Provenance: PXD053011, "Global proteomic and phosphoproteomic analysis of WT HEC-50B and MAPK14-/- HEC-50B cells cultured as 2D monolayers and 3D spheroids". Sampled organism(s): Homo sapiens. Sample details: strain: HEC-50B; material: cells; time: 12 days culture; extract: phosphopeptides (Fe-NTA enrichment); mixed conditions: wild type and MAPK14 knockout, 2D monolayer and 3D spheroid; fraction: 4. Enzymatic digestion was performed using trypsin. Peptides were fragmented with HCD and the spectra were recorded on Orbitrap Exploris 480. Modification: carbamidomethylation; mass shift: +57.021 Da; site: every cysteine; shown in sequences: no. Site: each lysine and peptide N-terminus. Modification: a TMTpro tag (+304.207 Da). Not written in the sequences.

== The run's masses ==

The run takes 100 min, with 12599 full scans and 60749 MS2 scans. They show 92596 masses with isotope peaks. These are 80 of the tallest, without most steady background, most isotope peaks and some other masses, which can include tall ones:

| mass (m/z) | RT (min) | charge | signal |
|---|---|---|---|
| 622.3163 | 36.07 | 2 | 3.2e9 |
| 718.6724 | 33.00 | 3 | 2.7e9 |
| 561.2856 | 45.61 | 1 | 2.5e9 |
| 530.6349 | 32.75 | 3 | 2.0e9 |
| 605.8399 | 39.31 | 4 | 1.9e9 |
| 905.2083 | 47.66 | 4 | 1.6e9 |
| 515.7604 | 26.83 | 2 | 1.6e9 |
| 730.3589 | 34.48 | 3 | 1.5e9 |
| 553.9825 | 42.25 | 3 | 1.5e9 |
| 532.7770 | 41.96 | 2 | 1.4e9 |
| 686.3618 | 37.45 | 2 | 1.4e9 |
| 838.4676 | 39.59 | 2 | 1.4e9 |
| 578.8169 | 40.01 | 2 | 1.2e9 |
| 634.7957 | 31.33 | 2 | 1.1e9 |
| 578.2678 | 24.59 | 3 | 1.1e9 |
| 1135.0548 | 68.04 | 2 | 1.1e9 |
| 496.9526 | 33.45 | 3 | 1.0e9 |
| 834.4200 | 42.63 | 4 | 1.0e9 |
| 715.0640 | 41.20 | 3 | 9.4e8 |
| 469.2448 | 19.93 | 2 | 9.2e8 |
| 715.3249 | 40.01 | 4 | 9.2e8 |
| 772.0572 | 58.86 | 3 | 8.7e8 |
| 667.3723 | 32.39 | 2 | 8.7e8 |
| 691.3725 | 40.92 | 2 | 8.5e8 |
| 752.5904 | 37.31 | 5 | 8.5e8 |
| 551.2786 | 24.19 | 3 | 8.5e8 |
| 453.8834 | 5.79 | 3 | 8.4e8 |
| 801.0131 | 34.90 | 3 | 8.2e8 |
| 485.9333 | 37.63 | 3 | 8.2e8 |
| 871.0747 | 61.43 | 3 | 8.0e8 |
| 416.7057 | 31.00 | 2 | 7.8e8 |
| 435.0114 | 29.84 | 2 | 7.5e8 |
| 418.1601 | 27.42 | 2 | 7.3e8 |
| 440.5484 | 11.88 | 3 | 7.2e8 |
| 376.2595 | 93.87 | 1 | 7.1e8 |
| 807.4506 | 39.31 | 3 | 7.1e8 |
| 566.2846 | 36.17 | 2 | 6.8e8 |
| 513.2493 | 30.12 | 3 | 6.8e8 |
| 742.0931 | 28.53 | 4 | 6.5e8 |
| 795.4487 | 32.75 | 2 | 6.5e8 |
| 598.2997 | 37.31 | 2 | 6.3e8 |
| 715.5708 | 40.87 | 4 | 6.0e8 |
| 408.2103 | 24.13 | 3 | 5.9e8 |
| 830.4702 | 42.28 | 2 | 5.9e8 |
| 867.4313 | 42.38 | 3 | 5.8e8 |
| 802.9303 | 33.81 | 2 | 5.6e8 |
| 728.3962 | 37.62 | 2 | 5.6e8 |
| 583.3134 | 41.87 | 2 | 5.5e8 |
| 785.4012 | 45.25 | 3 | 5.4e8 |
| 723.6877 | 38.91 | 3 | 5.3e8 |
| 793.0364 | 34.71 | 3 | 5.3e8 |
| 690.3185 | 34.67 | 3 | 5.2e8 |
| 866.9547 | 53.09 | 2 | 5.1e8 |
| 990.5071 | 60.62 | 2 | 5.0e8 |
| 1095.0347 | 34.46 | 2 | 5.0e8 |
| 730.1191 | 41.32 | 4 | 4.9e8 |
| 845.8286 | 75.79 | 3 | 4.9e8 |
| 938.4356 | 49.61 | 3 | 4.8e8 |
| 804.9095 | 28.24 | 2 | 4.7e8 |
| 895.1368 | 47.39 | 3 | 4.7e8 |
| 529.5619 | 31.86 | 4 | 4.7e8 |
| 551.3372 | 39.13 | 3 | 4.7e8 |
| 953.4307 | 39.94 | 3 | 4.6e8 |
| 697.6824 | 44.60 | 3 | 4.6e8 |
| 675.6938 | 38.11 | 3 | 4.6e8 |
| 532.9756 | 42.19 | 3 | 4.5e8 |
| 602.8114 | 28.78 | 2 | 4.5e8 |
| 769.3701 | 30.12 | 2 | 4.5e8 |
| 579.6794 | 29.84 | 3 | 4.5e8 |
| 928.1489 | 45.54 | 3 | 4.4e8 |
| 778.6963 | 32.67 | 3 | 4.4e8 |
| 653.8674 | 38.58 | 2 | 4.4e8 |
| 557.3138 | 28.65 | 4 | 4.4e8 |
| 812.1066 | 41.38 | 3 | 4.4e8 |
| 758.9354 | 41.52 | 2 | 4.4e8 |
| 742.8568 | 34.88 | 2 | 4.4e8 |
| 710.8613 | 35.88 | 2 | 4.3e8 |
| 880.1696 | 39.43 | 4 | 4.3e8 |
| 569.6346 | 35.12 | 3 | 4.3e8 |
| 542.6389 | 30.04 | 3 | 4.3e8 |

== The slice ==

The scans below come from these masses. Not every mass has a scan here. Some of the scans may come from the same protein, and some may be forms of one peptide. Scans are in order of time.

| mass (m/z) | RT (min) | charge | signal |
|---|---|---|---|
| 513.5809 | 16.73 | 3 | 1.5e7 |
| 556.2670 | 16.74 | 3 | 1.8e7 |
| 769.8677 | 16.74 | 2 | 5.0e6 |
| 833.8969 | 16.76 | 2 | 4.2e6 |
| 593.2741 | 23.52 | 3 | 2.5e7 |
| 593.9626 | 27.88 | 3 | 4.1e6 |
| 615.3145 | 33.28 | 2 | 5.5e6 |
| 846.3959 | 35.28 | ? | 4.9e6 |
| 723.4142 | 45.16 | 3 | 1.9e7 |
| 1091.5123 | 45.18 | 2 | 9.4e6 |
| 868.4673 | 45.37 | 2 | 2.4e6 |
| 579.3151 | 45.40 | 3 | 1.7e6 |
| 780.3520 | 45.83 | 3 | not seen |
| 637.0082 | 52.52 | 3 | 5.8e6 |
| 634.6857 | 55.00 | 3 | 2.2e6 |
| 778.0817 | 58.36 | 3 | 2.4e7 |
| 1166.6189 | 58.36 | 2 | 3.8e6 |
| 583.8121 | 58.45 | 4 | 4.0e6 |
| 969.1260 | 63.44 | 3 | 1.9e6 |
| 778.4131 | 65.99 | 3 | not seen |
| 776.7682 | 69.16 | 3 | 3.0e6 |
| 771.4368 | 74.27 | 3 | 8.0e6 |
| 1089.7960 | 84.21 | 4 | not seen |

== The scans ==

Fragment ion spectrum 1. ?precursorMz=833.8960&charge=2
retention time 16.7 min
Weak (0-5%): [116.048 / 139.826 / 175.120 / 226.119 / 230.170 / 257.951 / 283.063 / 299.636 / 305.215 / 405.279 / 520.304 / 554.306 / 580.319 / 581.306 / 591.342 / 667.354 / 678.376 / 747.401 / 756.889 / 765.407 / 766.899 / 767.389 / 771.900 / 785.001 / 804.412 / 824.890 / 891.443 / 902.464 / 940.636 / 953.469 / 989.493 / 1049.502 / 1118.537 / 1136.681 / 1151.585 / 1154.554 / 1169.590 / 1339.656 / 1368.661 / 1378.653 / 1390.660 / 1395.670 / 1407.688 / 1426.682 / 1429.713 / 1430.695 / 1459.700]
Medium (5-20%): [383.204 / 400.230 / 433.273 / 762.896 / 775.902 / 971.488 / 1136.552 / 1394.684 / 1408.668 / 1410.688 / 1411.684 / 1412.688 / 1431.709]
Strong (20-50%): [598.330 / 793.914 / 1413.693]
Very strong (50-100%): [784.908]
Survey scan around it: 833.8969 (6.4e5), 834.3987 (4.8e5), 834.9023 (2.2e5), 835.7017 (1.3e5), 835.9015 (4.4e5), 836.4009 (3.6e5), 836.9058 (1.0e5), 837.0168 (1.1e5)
Peak annotations: 175.120: y(1) +R; 400.230: y(3) +PQ; 598.330: y(5) +PT; 433.273: b(1) +Q; 520.304: b(2) +S; 591.342: b(3) +A; 678.376: b(4) +S; 765.407: b(5) +S; 902.464: b(6) +H; 383.204: y(3)-NH3; 580.319: y(5)-H2O; 581.306: y(5)-NH3; 667.354: y(6)-H3PO4; 804.412: y(7)-H3PO4; 891.443: y(8)-H3PO4; 1136.552: y(11)-H3PO4; 747.401: b(5)-H2O; 971.488: b(7)-H3PO4; 1169.590: b(9)-H3PO4; 405.279: a(1); 784.908: precursor-H3PO4 2+; 824.890: precursor-H2O 2+; 226.119: internal PQ; 305.215: whole tag
Peptide: QSASSHS(ph)PTPQR (98%)

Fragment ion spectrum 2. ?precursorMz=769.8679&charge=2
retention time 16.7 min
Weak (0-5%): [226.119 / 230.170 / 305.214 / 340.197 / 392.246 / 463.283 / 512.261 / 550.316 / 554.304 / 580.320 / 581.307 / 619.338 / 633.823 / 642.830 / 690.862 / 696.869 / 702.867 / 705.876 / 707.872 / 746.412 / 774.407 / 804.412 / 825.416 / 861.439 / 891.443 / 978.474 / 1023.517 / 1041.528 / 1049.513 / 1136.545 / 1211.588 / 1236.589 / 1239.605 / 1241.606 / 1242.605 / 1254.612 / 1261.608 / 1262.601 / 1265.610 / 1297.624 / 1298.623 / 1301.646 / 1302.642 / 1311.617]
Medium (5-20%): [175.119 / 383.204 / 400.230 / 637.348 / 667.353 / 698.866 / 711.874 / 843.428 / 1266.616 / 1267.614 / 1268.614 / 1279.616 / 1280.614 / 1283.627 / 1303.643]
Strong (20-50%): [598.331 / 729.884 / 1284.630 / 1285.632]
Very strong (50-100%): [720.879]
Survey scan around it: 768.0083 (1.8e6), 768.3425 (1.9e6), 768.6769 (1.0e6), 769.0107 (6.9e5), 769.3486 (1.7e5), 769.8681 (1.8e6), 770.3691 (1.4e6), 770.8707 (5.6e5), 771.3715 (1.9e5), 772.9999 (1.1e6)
Against scan 1, this peptide measures about 128.06 Da lighter. The two peak together, so the shorter may have broken off the longer in the ion source. The peaks in common include scan 1's y(1), y(3) and y(5). Shifted by that mass: scan 1's b(2) to 392.246 (b(1) here), b(3) to 463.283 (b(2) here), b(4) to 550.316 (b(3) here), b(5) to 637.348 (b(4) here), b(6) to 774.407 (b(5) here).
Peak annotations: 175.119: y(1) +R; 400.230: y(3) +PQ; 598.331: y(5) +PT; 392.246: b(1) +S; 463.283: b(2) +A; 550.316: b(3) +S; 637.348: b(4) +S; 774.407: b(5) +H; 383.204: y(3)-NH3; 580.320: y(5)-H2O; 581.307: y(5)-NH3; 667.353: y(6)-H3PO4; 804.412: y(7)-H3PO4; 891.443: y(8)-H3PO4; 978.474: y(9)-H3PO4; 1049.513: y(10)-H3PO4; 619.338: b(4)-H2O; 843.428: b(6)-H3PO4; 1041.528: b(8)-H3PO4; 633.823: b(10)-H3PO4 2+; 746.412: a(5); 720.879: precursor-H3PO4 2+; 226.119: internal PQ; 305.214: whole tag
Peptide: SASSHS(ph)PTPQR (98%)

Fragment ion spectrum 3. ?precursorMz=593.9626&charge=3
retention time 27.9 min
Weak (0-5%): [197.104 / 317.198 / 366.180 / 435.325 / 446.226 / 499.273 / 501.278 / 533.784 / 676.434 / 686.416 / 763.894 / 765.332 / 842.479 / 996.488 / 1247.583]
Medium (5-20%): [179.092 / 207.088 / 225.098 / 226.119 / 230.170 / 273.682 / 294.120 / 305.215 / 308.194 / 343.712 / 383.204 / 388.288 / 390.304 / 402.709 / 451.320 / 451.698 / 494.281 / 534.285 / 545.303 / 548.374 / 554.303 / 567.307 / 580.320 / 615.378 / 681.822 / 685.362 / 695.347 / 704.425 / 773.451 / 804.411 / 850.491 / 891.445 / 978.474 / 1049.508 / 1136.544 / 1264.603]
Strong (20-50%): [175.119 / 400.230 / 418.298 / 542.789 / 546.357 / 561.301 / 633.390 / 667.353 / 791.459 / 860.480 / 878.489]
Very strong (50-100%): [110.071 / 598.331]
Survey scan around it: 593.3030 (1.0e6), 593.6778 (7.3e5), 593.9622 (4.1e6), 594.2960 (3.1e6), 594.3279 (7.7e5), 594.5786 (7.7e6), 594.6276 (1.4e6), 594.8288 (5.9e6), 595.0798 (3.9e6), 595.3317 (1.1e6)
Relative to scan 1, the neutral mass is about 113.09 Da heavier. Shared peaks include that scan's y(1), y(3) and y(5). Shifted by that mass: scan 1's b(1) to 546.357 (b(2) here), b(2) to 633.390 (b(3) here), b(3) to 704.425 (b(4) here), b(4) to 791.459 (b(5) here), b(5) to 878.489 (b(6) here).
Peak annotations: 175.119: y(1) +R; 400.230: y(3) +PQ; 501.278: y(4) +T; 598.331: y(5) +P; 765.332: y(6) +S(ph); 451.698: y(7) 2+ +H; 418.298: b(1) +L; 546.357: b(2) +Q; 633.390: b(3) +S; 704.425: b(4) +A; 791.459: b(5) +S; 878.489: b(6) +S; 383.204: y(3)-NH3; 580.320: y(5)-H2O; 667.353: y(6)-H3PO4; 804.411: y(7)-H3PO4; 402.709: y(7)-H3PO4 2+; 891.445: y(8)-H3PO4; 446.226: y(8)-H3PO4 2+; 978.474: y(9)-H3PO4; 1049.508: y(10)-H3PO4; 1136.544: y(11)-H3PO4; 1264.603: y(12)-H3PO4; 615.378: b(3)-H2O; 686.416: b(4)-H2O; 773.451: b(5)-H2O; 860.480: b(6)-H2O; 499.273: b(7)-H2O 2+; 542.789: b(8)-H3PO4 2+; 681.822: b(10)-H2O 2+; 390.304: a(1); 676.434: a(4); 850.491: a(6); 561.301: precursor-H3PO4 3+; 197.104: internal SH-CO; 207.088: internal SH-H2O; 225.098: internal SH; 226.119: internal PQ; 110.071: Imm-H; 305.215: whole tag
Peptide: LQSASSHS(ph)PTPQR (99%)

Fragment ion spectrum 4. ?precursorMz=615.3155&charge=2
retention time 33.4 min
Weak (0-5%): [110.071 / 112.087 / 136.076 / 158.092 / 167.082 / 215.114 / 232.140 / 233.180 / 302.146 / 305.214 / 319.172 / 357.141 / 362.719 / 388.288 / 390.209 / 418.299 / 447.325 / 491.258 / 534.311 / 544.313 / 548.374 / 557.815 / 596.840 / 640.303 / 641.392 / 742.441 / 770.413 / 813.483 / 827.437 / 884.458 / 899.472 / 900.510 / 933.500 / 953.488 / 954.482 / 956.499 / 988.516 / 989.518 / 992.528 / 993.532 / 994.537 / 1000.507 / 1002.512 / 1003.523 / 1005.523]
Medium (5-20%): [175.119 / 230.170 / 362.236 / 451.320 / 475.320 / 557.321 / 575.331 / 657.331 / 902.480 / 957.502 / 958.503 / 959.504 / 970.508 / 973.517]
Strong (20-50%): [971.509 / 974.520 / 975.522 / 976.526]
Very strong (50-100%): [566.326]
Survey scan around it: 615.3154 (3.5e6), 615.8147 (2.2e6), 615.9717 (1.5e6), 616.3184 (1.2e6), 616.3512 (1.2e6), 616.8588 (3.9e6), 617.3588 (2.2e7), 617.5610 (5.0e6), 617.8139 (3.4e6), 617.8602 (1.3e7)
Peak annotations: 175.119: y(1) +R; 232.140: y(2) +G; 319.172: y(3) +S; 390.209: y(4) +A; 491.258: y(5) +T; 362.236: b(1) +G; 475.320: b(2) +L; 158.092: y(1)-NH3; 215.114: y(2)-NH3; 302.146: y(3)-NH3; 657.331: y(7)-H3PO4; 770.413: y(8)-H3PO4; 641.392: b(4)-H3PO4; 742.441: b(5)-H3PO4; 813.483: b(6)-H3PO4; 900.510: b(7)-H3PO4; 447.325: a(2); 566.326: precursor-H3PO4 2+; 112.087: Imm-R-NH3; 305.214: whole tag
Peptide: GLPS(ph)TASGR (98%)

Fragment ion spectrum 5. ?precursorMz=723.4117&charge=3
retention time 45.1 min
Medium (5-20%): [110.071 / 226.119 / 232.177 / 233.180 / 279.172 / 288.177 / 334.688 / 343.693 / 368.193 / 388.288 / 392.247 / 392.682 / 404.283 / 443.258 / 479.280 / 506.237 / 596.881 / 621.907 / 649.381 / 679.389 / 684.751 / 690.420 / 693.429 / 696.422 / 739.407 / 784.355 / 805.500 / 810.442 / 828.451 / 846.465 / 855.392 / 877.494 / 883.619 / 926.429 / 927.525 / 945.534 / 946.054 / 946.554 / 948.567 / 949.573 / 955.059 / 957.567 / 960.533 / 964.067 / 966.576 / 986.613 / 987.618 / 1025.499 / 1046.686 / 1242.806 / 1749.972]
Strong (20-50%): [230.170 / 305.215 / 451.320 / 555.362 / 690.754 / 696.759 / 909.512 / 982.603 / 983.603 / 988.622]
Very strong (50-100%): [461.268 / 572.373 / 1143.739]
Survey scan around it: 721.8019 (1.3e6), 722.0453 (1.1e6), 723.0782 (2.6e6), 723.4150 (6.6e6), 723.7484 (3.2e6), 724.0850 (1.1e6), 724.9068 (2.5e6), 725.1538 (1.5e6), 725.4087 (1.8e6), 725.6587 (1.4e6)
Peak annotations: 451.320: y(1) +K; 883.619: y(2) +K; 1046.686: y(3) +Y; 1143.739: y(4) +P; 572.373: y(4) 2+; 1242.806: y(5) +V; 621.907: y(5) 2+; 805.500: y(9) 2+; 392.247: b(1) +S; 784.355: b(4) +S(ph)PQ; 855.392: b(5) +A; 926.429: b(6) +A; 1025.499: b(7) +V; 461.268: b(2)-H3PO4; 828.451: b(6)-H3PO4; 927.525: b(7)-H3PO4; 690.754: precursor-H3PO4 3+; 368.193: internal PQAA; 693.429: internal PYK; 305.215: whole tag
Peptide: SS(ph)PQAAVPYKK (99%)

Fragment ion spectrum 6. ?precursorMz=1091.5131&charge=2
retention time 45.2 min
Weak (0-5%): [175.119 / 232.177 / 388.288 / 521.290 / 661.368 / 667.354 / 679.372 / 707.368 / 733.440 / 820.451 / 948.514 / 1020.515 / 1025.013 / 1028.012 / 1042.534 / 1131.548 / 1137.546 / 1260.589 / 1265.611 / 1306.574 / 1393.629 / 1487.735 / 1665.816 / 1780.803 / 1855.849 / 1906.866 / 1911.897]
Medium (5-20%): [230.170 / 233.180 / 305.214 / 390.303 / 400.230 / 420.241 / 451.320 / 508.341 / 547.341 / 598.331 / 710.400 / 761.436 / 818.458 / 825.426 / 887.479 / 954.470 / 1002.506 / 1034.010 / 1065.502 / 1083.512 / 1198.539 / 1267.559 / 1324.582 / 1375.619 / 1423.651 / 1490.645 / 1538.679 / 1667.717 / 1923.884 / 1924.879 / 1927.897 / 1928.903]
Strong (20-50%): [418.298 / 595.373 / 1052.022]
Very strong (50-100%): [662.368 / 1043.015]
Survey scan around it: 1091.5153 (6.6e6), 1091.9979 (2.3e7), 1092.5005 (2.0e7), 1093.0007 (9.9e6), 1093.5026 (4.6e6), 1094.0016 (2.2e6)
Compared with scan 3, this peptide measures about 402.15 Da heavier. The peaks in common include that scan's y(1), y(3) and y(5). Shifted by that mass: that scan's b(1) to 820.451 (b(4) here), b(2) to 948.514 (b(5) here).
Peak annotations: 175.119: y(1) +R; 400.230: y(3) +PQ; 598.331: y(5) +PT; 420.241: b(1) +D; 521.290: b(2) +T; 707.368: b(3) +W; 820.451: b(4) +L; 948.514: b(5) +Q; 667.354: y(6)-H3PO4; 679.372: a(3); 1042.534: precursor-H3PO4 2+; 305.214: whole tag
Peptide: DTWLQSASSHS(ph)PTPQR (70%); else DTWLQS(ph)ASSHSPTPQR (5%); else other (25%)
Same sequence; the site is what is uncertain.

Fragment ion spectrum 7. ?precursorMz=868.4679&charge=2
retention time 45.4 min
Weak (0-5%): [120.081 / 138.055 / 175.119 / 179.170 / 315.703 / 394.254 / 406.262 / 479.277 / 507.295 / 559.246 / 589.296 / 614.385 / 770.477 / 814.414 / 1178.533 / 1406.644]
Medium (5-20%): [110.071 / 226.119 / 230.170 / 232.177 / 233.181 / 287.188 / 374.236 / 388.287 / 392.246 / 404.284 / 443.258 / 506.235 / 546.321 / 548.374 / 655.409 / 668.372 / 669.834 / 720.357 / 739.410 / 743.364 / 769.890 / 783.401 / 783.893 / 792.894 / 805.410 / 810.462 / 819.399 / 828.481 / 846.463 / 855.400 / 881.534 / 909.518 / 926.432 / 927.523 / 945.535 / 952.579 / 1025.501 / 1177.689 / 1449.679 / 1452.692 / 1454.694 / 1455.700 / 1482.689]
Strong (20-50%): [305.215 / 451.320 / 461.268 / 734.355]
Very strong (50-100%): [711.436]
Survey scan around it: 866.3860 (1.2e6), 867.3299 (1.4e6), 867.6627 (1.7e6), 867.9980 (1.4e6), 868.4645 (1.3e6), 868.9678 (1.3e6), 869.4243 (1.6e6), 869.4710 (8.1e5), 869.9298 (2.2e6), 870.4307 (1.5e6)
Compared with scan 5, this peptide measures about 432.29 Da lighter. Shared peaks include that scan's b(1), b(5), b(6), b(7) and y(1). Shifted by that mass: scan 5's y(3) to 614.385 (y(2) here), y(4) to 711.436 (y(3) here).
Peak annotations: 451.320: y(1) +K; 614.385: y(2) +Y; 711.436: y(3) +P; 881.534: y(5) +AV; 952.579: y(6) +A; 1177.689: y(8) +PQ; 392.246: b(1) +S; 559.246: b(2) +S(ph); 855.400: b(5) +PQA; 926.432: b(6) +A; 1025.501: b(7) +V; 461.268: b(2)-H3PO4; 927.523: b(7)-H3PO4; 305.215: whole tag
Peptide: SS(ph)PQAAVPYK (98%)

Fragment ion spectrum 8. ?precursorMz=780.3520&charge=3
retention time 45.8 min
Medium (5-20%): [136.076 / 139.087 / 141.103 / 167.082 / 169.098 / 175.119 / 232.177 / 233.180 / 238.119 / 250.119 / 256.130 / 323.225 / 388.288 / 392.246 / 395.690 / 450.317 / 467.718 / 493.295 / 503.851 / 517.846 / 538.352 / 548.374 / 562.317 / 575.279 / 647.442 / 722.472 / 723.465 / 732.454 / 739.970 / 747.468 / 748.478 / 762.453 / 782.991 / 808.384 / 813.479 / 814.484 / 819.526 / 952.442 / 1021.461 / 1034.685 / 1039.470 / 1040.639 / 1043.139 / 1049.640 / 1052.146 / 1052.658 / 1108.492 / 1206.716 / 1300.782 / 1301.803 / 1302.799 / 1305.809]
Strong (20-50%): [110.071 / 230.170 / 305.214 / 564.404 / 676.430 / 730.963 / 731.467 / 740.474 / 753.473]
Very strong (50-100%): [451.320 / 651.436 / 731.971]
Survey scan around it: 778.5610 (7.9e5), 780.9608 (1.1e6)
Peak annotations: 451.320: y(1) +K; 564.404: y(2) +L; 651.436: y(3) +S; 722.472: y(4) +A; 819.526: y(5) +P; 392.246: b(1) +S; 493.295: b(2) +T; 562.317: b(3)-H3PO4; 808.384: b(5)-H3PO4; 952.442: b(7)-H3PO4; 1039.470: b(8)-H3PO4; 238.119: internal PAS-H2O; 256.130: internal PAS; 305.214: whole tag
Peptide: STS(ph)MDSGSSES(ph)PASLK (70%); else STS(ph)MDSGSS(ph)ESPASLK (15%)
Same sequence; the site is what is uncertain.

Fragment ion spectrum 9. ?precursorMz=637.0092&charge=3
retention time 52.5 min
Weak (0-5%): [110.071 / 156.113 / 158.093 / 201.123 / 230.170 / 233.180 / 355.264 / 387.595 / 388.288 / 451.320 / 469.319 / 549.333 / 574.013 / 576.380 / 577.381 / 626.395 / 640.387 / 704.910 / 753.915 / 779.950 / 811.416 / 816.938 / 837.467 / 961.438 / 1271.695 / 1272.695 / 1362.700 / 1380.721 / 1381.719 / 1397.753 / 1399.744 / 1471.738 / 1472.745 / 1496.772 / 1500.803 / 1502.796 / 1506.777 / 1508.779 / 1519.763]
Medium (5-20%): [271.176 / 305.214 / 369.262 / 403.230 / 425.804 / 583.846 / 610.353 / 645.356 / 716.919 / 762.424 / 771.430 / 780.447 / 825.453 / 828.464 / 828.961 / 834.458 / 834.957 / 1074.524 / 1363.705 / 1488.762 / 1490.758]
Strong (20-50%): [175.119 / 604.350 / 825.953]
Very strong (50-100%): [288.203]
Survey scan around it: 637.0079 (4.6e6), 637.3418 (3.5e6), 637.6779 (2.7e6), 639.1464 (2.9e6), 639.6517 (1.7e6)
Peak annotations: 175.119: y(1) +R; 288.203: y(2) +L; 403.230: y(3) +D; 645.356: y(5) +LE; 369.262: b(1) 2+ +K; 425.804: b(2) 2+ +L; 469.319: b(3) 2+ +S; 549.333: b(4) 2+ +C; 1506.777: b(7) +S(ph)LE; 811.416: b(8) 2+ +D; 158.093: y(1)-NH3; 271.176: y(2)-NH3; 961.438: y(8)-H3PO4; 1074.524: y(9)-H3PO4; 583.846: b(5)-H3PO4 2+; 640.387: b(6)-H3PO4 2+; 704.910: b(7)-H3PO4 2+; 762.424: b(8)-H3PO4 2+; 604.350: precursor-H3PO4 3+; 201.123: internal LS; 305.214: whole tag
Peptide: KLSCS(ph)LEDLR (99%)

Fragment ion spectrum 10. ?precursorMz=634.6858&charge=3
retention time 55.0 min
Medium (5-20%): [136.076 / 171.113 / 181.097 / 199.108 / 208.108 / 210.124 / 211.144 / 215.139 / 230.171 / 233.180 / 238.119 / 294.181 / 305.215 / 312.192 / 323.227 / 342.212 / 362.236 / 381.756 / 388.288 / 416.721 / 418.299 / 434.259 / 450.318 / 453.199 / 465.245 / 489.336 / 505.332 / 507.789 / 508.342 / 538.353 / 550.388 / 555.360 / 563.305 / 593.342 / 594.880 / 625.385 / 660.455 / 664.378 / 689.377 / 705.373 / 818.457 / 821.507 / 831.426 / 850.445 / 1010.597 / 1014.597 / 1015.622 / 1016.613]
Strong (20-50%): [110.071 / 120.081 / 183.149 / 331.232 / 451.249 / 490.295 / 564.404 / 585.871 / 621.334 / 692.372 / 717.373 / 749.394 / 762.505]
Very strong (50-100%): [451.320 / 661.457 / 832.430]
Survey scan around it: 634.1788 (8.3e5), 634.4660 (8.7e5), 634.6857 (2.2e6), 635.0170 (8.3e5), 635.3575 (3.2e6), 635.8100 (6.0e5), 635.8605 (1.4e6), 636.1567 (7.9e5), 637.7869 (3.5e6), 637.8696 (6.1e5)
Peak annotations: 451.320: y(1) +K; 564.404: y(2) +L; 661.457: y(3) +P; 331.232: y(3) 2+; 762.505: y(4) +T; 381.756: y(4) 2+; 362.236: b(1) +G; 490.295: b(2) +Q; 621.334: b(3) +M; 692.372: b(4) +A; 749.394: b(5) +G; 832.430: b(6)-H3PO4; 593.342: a(3); 664.378: a(4); 171.113: internal TP-CO; 181.097: internal TP-H2O; 183.149: internal PI-CO; 199.108: internal TP; 211.144: internal PI; 215.139: internal IT; 294.181: internal PIT-H2O; 312.192: internal PIT; 305.215: whole tag
Peptide: GQMAGT(ph)PITPLK (99%)

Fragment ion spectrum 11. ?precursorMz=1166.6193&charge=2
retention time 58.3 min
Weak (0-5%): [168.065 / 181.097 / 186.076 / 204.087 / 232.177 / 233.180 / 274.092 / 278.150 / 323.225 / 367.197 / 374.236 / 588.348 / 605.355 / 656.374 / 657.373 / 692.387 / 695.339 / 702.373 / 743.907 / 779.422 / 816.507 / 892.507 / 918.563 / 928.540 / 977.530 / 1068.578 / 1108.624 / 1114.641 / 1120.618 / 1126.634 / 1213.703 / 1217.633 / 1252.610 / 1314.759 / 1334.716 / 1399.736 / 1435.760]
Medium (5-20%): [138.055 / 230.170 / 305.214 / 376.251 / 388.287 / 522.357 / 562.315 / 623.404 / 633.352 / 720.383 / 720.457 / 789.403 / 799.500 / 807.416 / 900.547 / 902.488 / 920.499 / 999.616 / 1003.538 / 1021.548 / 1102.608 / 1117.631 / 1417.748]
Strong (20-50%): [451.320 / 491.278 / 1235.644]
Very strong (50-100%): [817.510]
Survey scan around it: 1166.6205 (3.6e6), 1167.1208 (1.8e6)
Peak annotations: 451.320: y(1) +K; 522.357: y(2) +A; 623.404: y(3) +T; 720.457: y(4) +P; 817.510: y(5) +P; 376.251: b(1) +A; 491.278: b(2) +D; 562.315: b(3) +A; 633.352: b(4) +A; 720.383: b(5) +S; 807.416: b(6) +S; 920.499: b(7) +L; 1021.548: b(8) +T; 1120.618: b(9) +V; 1235.644: b(10) +D; 1334.716: b(11) +V; 799.500: y(5)-H2O; 900.547: y(6)-H3PO4; 999.616: y(7)-H3PO4; 1114.641: y(8)-H3PO4; 1213.703: y(9)-H3PO4; 1314.759: y(10)-H3PO4; 702.373: b(5)-H2O; 789.403: b(6)-H2O; 902.488: b(7)-H2O; 1003.538: b(8)-H2O; 1102.608: b(9)-H2O; 1217.633: b(10)-H2O; 1417.748: b(12)-H3PO4; 605.355: a(4); 692.387: a(5); 779.422: a(6); 892.507: a(7); 1117.631: precursor-H3PO4 2+; 367.197: internal PPTA; 305.214: whole tag
Peptide: ADAASSLTVDVT(ph)PPTAK (99%)

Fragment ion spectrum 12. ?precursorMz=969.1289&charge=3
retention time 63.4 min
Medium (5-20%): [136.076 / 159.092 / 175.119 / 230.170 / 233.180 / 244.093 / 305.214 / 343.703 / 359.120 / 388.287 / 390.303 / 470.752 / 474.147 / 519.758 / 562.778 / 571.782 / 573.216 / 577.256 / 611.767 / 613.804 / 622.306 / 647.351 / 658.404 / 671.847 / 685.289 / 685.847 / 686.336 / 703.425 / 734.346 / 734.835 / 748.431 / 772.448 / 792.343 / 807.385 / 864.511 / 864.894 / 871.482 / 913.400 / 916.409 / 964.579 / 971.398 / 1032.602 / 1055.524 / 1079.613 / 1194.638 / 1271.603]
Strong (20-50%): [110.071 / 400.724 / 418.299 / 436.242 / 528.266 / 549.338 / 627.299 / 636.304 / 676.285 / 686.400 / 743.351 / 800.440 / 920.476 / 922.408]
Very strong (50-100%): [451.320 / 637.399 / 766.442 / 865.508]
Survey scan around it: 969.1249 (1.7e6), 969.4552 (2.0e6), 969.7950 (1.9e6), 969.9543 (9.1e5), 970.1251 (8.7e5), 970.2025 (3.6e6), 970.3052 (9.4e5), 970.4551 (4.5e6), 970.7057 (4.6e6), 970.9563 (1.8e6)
Peak annotations: 451.320: y(1) +K; 637.399: y(2) +W; 766.442: y(3) +E; 865.508: y(4) +V; 964.579: y(5) +V; 1079.613: y(6) +D; 1194.638: y(7) +D; 418.299: b(1) +L; 549.338: b(2) +M; 686.400: b(3) +H; 343.703: b(3) 2+; 800.440: b(4) +N; 400.724: b(4) 2+; 871.482: b(5) +A; 436.242: b(5) 2+; 577.256: b(7) 2+ +S(ph)D; 685.289: b(9) 2+ +SE; 792.343: b(11) 2+ +VD; 971.398: b(14) 2+ +QDD; 748.431: y(3)-H2O; 470.752: b(6)-H3PO4 2+; 1055.524: b(7)-H3PO4; 528.266: b(7)-H3PO4 2+; 571.782: b(8)-H3PO4 2+; 611.767: b(8)-H2O 2+; 1271.603: b(9)-H3PO4; 636.304: b(9)-H3PO4 2+; 676.285: b(9)-H2O 2+; 743.351: b(11)-H3PO4 2+; 807.385: b(12)-H3PO4 2+; 864.894: b(13)-H3PO4 2+; 922.408: b(14)-H3PO4 2+; 390.303: a(1); 658.404: a(3); 772.448: a(4); 244.093: internal DQ; 359.120: internal DQD; 474.147: internal DQDD; 110.071: Imm-H; 159.092: Imm-W; 305.214: whole tag
Peptide: LMHNAS(ph)DSEVDQDDVVEWK (99%)

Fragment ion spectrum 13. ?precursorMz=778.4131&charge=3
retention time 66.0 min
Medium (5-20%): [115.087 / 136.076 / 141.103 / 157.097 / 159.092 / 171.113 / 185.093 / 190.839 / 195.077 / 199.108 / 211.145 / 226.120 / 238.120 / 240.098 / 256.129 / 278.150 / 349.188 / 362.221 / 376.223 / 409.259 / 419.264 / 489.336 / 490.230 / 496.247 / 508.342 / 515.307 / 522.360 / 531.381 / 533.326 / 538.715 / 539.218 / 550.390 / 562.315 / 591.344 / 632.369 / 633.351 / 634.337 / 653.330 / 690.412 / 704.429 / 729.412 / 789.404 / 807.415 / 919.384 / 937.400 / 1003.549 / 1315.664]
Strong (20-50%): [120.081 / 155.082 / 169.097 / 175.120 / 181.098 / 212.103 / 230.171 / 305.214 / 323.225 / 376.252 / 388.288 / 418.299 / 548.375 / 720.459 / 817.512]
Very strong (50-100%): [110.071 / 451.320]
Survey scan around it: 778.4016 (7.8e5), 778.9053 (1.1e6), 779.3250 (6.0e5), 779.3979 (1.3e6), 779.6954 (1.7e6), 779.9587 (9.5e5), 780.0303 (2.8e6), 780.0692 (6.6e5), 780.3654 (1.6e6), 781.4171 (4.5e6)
Peak annotations: 451.320: y(1) +K; 522.360: y(2) +A; 720.459: y(4) +PT; 817.512: y(5) +P; 409.259: y(5) 2+; 376.252: b(1) +A; 562.315: b(3) +DA; 633.351: b(4) +A; 807.415: b(6) +SS; 789.404: b(6)-H2O; 1003.549: b(8)-H2O; 305.214: whole tag
Peptide: ADAASSLTVDVT(ph)PPTAK picked at isotope +1 (40%); else ADAASSLT(ph)VDVTPPTAK picked at isotope +1 (40%); else ADAAS(ph)SLTVDVTPPTAK picked at isotope +1 (5%)
Same sequence; the site is what is uncertain.

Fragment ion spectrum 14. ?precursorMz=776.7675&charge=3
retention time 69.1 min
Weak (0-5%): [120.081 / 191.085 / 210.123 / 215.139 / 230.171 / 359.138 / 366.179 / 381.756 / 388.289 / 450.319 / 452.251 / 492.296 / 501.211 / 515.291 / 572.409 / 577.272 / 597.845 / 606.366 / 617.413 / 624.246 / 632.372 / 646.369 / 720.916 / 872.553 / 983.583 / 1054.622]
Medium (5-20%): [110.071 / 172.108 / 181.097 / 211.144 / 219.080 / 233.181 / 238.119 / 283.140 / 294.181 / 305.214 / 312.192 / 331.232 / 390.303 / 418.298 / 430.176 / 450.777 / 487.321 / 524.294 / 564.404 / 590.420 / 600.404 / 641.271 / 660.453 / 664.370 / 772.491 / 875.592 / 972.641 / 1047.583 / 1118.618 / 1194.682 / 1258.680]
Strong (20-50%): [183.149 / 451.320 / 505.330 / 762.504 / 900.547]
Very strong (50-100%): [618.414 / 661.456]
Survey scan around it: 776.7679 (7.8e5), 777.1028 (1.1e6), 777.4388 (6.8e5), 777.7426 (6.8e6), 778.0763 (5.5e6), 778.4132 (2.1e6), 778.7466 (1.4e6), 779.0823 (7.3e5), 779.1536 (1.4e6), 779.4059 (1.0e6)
Relative to scan 10, this peptide measures about 426.25 Da heavier. Shared peaks include scan 10's y(1), y(2), y(3), y(3) 2+, y(4) and y(4) 2+. Shifted by that mass: scan 10's b(3) to 1047.583 (b(7) here), b(4) to 1118.618 (b(8) here).
Peak annotations: 451.320: y(1) +K; 564.404: y(2) +L; 661.456: y(3) +P; 331.232: y(3) 2+; 762.504: y(4) +T; 381.756: y(4) 2+; 875.592: y(5) +I; 972.641: y(6) +P; 418.298: b(1) +I; 505.330: b(2) +S; 618.414: b(3) +L; 772.491: b(5) +PG; 900.547: b(6) +Q; 1047.583: b(7) +M(ox); 1118.618: b(8) +A; 487.321: b(2)-H2O; 600.404: b(3)-H2O; 983.583: b(7)-CH4SO; 1054.622: b(8)-CH4SO; 1258.680: b(10)-H3PO4; 390.303: a(1); 590.420: a(3); 872.553: a(6); 183.149: internal LP-CO; 191.085: internal M(ox)A-CO; 211.144: internal LP; 215.139: internal IT; 219.080: internal M(ox)A; 283.140: internal PGQ; 294.181: internal PIT-H2O; 312.192: internal PIT; 430.176: internal PGQM(ox); 501.211: internal PGQM(ox)A; 305.214: whole tag
Peptide: ISLPGQM(ox)AGT(ph)PITPLK (99%)

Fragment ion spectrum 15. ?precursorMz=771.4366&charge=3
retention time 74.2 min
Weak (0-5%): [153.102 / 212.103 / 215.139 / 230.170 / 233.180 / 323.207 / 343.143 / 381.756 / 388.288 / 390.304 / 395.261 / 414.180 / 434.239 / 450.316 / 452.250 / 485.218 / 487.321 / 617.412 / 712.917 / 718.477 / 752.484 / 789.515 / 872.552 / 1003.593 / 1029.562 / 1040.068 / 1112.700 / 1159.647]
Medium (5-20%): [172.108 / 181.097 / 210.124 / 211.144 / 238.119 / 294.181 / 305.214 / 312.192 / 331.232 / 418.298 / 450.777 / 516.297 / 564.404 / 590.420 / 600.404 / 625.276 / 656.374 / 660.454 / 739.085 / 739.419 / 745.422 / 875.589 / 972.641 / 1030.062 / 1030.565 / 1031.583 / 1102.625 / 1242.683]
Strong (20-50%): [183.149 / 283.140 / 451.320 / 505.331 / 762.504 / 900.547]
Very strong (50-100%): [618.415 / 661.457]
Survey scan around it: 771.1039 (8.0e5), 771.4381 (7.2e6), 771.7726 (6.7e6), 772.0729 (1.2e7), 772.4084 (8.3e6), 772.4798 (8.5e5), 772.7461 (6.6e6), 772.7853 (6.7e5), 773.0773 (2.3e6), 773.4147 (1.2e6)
Relative to scan 14, this peptide measures about 15.99 Da lighter. The peaks in common include that scan's y(1), y(2), y(3), y(3) 2+, y(4), y(4) 2+, y(5) and y(6). Shifted by that mass: that scan's b(7) to 1031.583, b(8) to 1102.625.
Peak annotations: 451.320: y(1) +K; 564.404: y(2) +L; 661.457: y(3) +P; 331.232: y(3) 2+; 762.504: y(4) +T; 381.756: y(4) 2+; 875.589: y(5) +I; 972.641: y(6) +P; 418.298: b(1) +I; 505.331: b(2) +S; 618.415: b(3) +L; 900.547: b(6) +PGQ; 1031.583: b(7) +M; 1102.625: b(8) +A; 1159.647: b(9) +G; 1112.700: y(8)-H3PO4; 487.321: b(2)-H2O; 600.404: b(3)-H2O; 1242.683: b(10)-H3PO4; 390.304: a(1); 590.420: a(3); 872.552: a(6); 1003.593: a(7); 183.149: internal LP-CO; 211.144: internal LP; 215.139: internal IT; 283.140: internal PGQ; 294.181: internal PIT-H2O; 312.192: internal PIT; 414.180: internal PGQM; 485.218: internal PGQMA; 305.214: whole tag
Peptide: ISLPGQMAGT(ph)PITPLK (99%)

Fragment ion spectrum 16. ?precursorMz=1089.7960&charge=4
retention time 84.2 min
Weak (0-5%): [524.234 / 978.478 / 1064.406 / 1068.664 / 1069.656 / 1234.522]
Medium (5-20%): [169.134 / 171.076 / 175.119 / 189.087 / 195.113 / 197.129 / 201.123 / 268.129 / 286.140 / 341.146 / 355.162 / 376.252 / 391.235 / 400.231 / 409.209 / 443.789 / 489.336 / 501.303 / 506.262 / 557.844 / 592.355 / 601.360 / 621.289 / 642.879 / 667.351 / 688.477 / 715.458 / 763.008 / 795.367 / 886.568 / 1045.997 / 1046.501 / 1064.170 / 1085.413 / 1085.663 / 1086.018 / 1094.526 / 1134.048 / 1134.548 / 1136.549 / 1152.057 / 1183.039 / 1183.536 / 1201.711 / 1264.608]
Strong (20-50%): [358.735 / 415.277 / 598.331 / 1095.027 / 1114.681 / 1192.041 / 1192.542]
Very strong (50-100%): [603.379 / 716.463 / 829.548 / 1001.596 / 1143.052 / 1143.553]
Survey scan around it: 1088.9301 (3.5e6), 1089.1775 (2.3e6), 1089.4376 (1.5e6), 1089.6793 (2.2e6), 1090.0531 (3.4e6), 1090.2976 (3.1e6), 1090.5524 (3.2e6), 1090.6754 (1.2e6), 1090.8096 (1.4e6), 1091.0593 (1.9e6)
Compared with scan 3, the neutral mass is about 2576.29 Da heavier. The peaks in common include scan 3's y(1), y(3) and y(5).
Peak annotations: 175.119: y(1) +R; 400.231: y(3) +PQ; 598.331: y(5) +PT; 1234.522: y(11); 1192.041: y(21) 2+; 376.252: b(1) +A; 489.336: b(2) +L; 603.379: b(3) +N; 716.463: b(4) +I; 829.548: b(5) +I; 886.568: b(6) +G; 1001.596: b(7) +D; 1114.681: b(8) +I; 1201.711: b(9) +S; 667.351: y(6)-H3PO4; 978.478: y(9)-H3PO4; 1136.549: y(11)-H3PO4; 1264.608: y(12)-H3PO4; 1045.997: y(19)-H3PO4 2+; 1094.526: y(20)-H3PO4 2+; 1143.052: y(21)-H3PO4 2+; 1183.039: y(21)-H2O 2+; 1183.536: y(21)-NH3 2+; 169.134: internal PV-CO; 171.076: internal ST-H2O; 189.087: internal ST; 195.113: internal PP; 197.129: internal PV; 201.123: internal IS; 286.140: internal IGD; 391.235: internal PVPP; 409.209: internal PPVD; 506.262: internal PPPVD; 524.234: internal PPVDD; 621.289: internal PPPVDD; 1046.501: y(19)-H3PO4 2+ 13C; 1095.027: y(20)-H3PO4 2+ 13C; 1143.553: y(21)-H3PO4 2+ 13C; 1192.542: y(21) 2+ 13C
Peptide: ALNIIGDISTSTVSTPVPPPVDDTWLQSASSHS(ph)PTPQR (90%)

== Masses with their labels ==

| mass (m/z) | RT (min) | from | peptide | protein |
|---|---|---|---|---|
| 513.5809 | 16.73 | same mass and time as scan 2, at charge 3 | SASSHS(ph)PTPQR | DNM2 |
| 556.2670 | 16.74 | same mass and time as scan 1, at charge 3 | QSASSHS(ph)PTPQR | DNM2 |
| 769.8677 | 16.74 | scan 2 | SASSHS(ph)PTPQR | DNM2 |
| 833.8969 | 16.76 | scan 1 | QSASSHS(ph)PTPQR | DNM2 |
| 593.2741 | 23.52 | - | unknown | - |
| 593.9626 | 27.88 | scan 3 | LQSASSHS(ph)PTPQR | DNM2 |
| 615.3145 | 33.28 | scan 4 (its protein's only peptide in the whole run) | GLPS(ph)TASGR | CSNK1D (rests on one peptide) |
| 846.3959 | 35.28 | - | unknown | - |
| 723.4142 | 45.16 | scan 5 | SS(ph)PQAAVPYKK | ADNP |
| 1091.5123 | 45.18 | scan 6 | DTWLQSASSHS(ph)PTPQR (uncertain) | DNM2, if the peptide is right |
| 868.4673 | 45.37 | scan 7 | SS(ph)PQAAVPYK | ADNP |
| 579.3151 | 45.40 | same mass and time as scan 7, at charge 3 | SS(ph)PQAAVPYK | ADNP |
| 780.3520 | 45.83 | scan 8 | STS(ph)MDSGSSES(ph)PASLK (site uncertain) | ITSN1 |
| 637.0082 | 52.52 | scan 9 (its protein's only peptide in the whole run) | KLSCS(ph)LEDLR | PPFIBP2 (rests on one peptide) |
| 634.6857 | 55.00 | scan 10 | GQMAGT(ph)PITPLK | GORASP2 |
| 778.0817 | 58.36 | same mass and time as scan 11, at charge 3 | ADAASSLTVDVT(ph)PPTAK | GORASP2 |
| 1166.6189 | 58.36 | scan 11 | ADAASSLTVDVT(ph)PPTAK | GORASP2 |
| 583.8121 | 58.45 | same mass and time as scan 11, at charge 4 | ADAASSLTVDVT(ph)PPTAK | GORASP2 |
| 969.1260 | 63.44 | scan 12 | LMHNAS(ph)DSEVDQDDVVEWK | ADNP |
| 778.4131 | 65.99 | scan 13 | ADAASSLTVDVT(ph)PPTAK picked at isotope +1 (site uncertain) | GORASP2 |
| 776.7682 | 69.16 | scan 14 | ISLPGQM(ox)AGT(ph)PITPLK | GORASP2 |
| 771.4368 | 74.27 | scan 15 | ISLPGQMAGT(ph)PITPLK | GORASP2 |
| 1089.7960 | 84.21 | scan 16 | ALNIIGDISTSTVSTPVPPPVDDTWLQSASSHS(ph)PTPQR | DNM2 |

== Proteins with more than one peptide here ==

- Scans 1, 2, 3 and 16: 4 peptides of Dynamin-2 (DNM2, P50570). These scans cover residues 732-769 of its 870 residues. Scan 6 may belong here too.
- Scans 5, 7 and 12: 3 peptides of Activity-dependent neuroprotector homeobox protein (ADNP, Q9H2P0). These scans cover residues 607-617 and 948-966 of its 1102 residues.
- Scans 10, 11, 13, 14 and 15: 3 peptides of Golgi reassembly-stacking protein 2 (GORASP2, Q9H8Y8). These scans cover residues 213-228 and 404-420 of its 452 residues.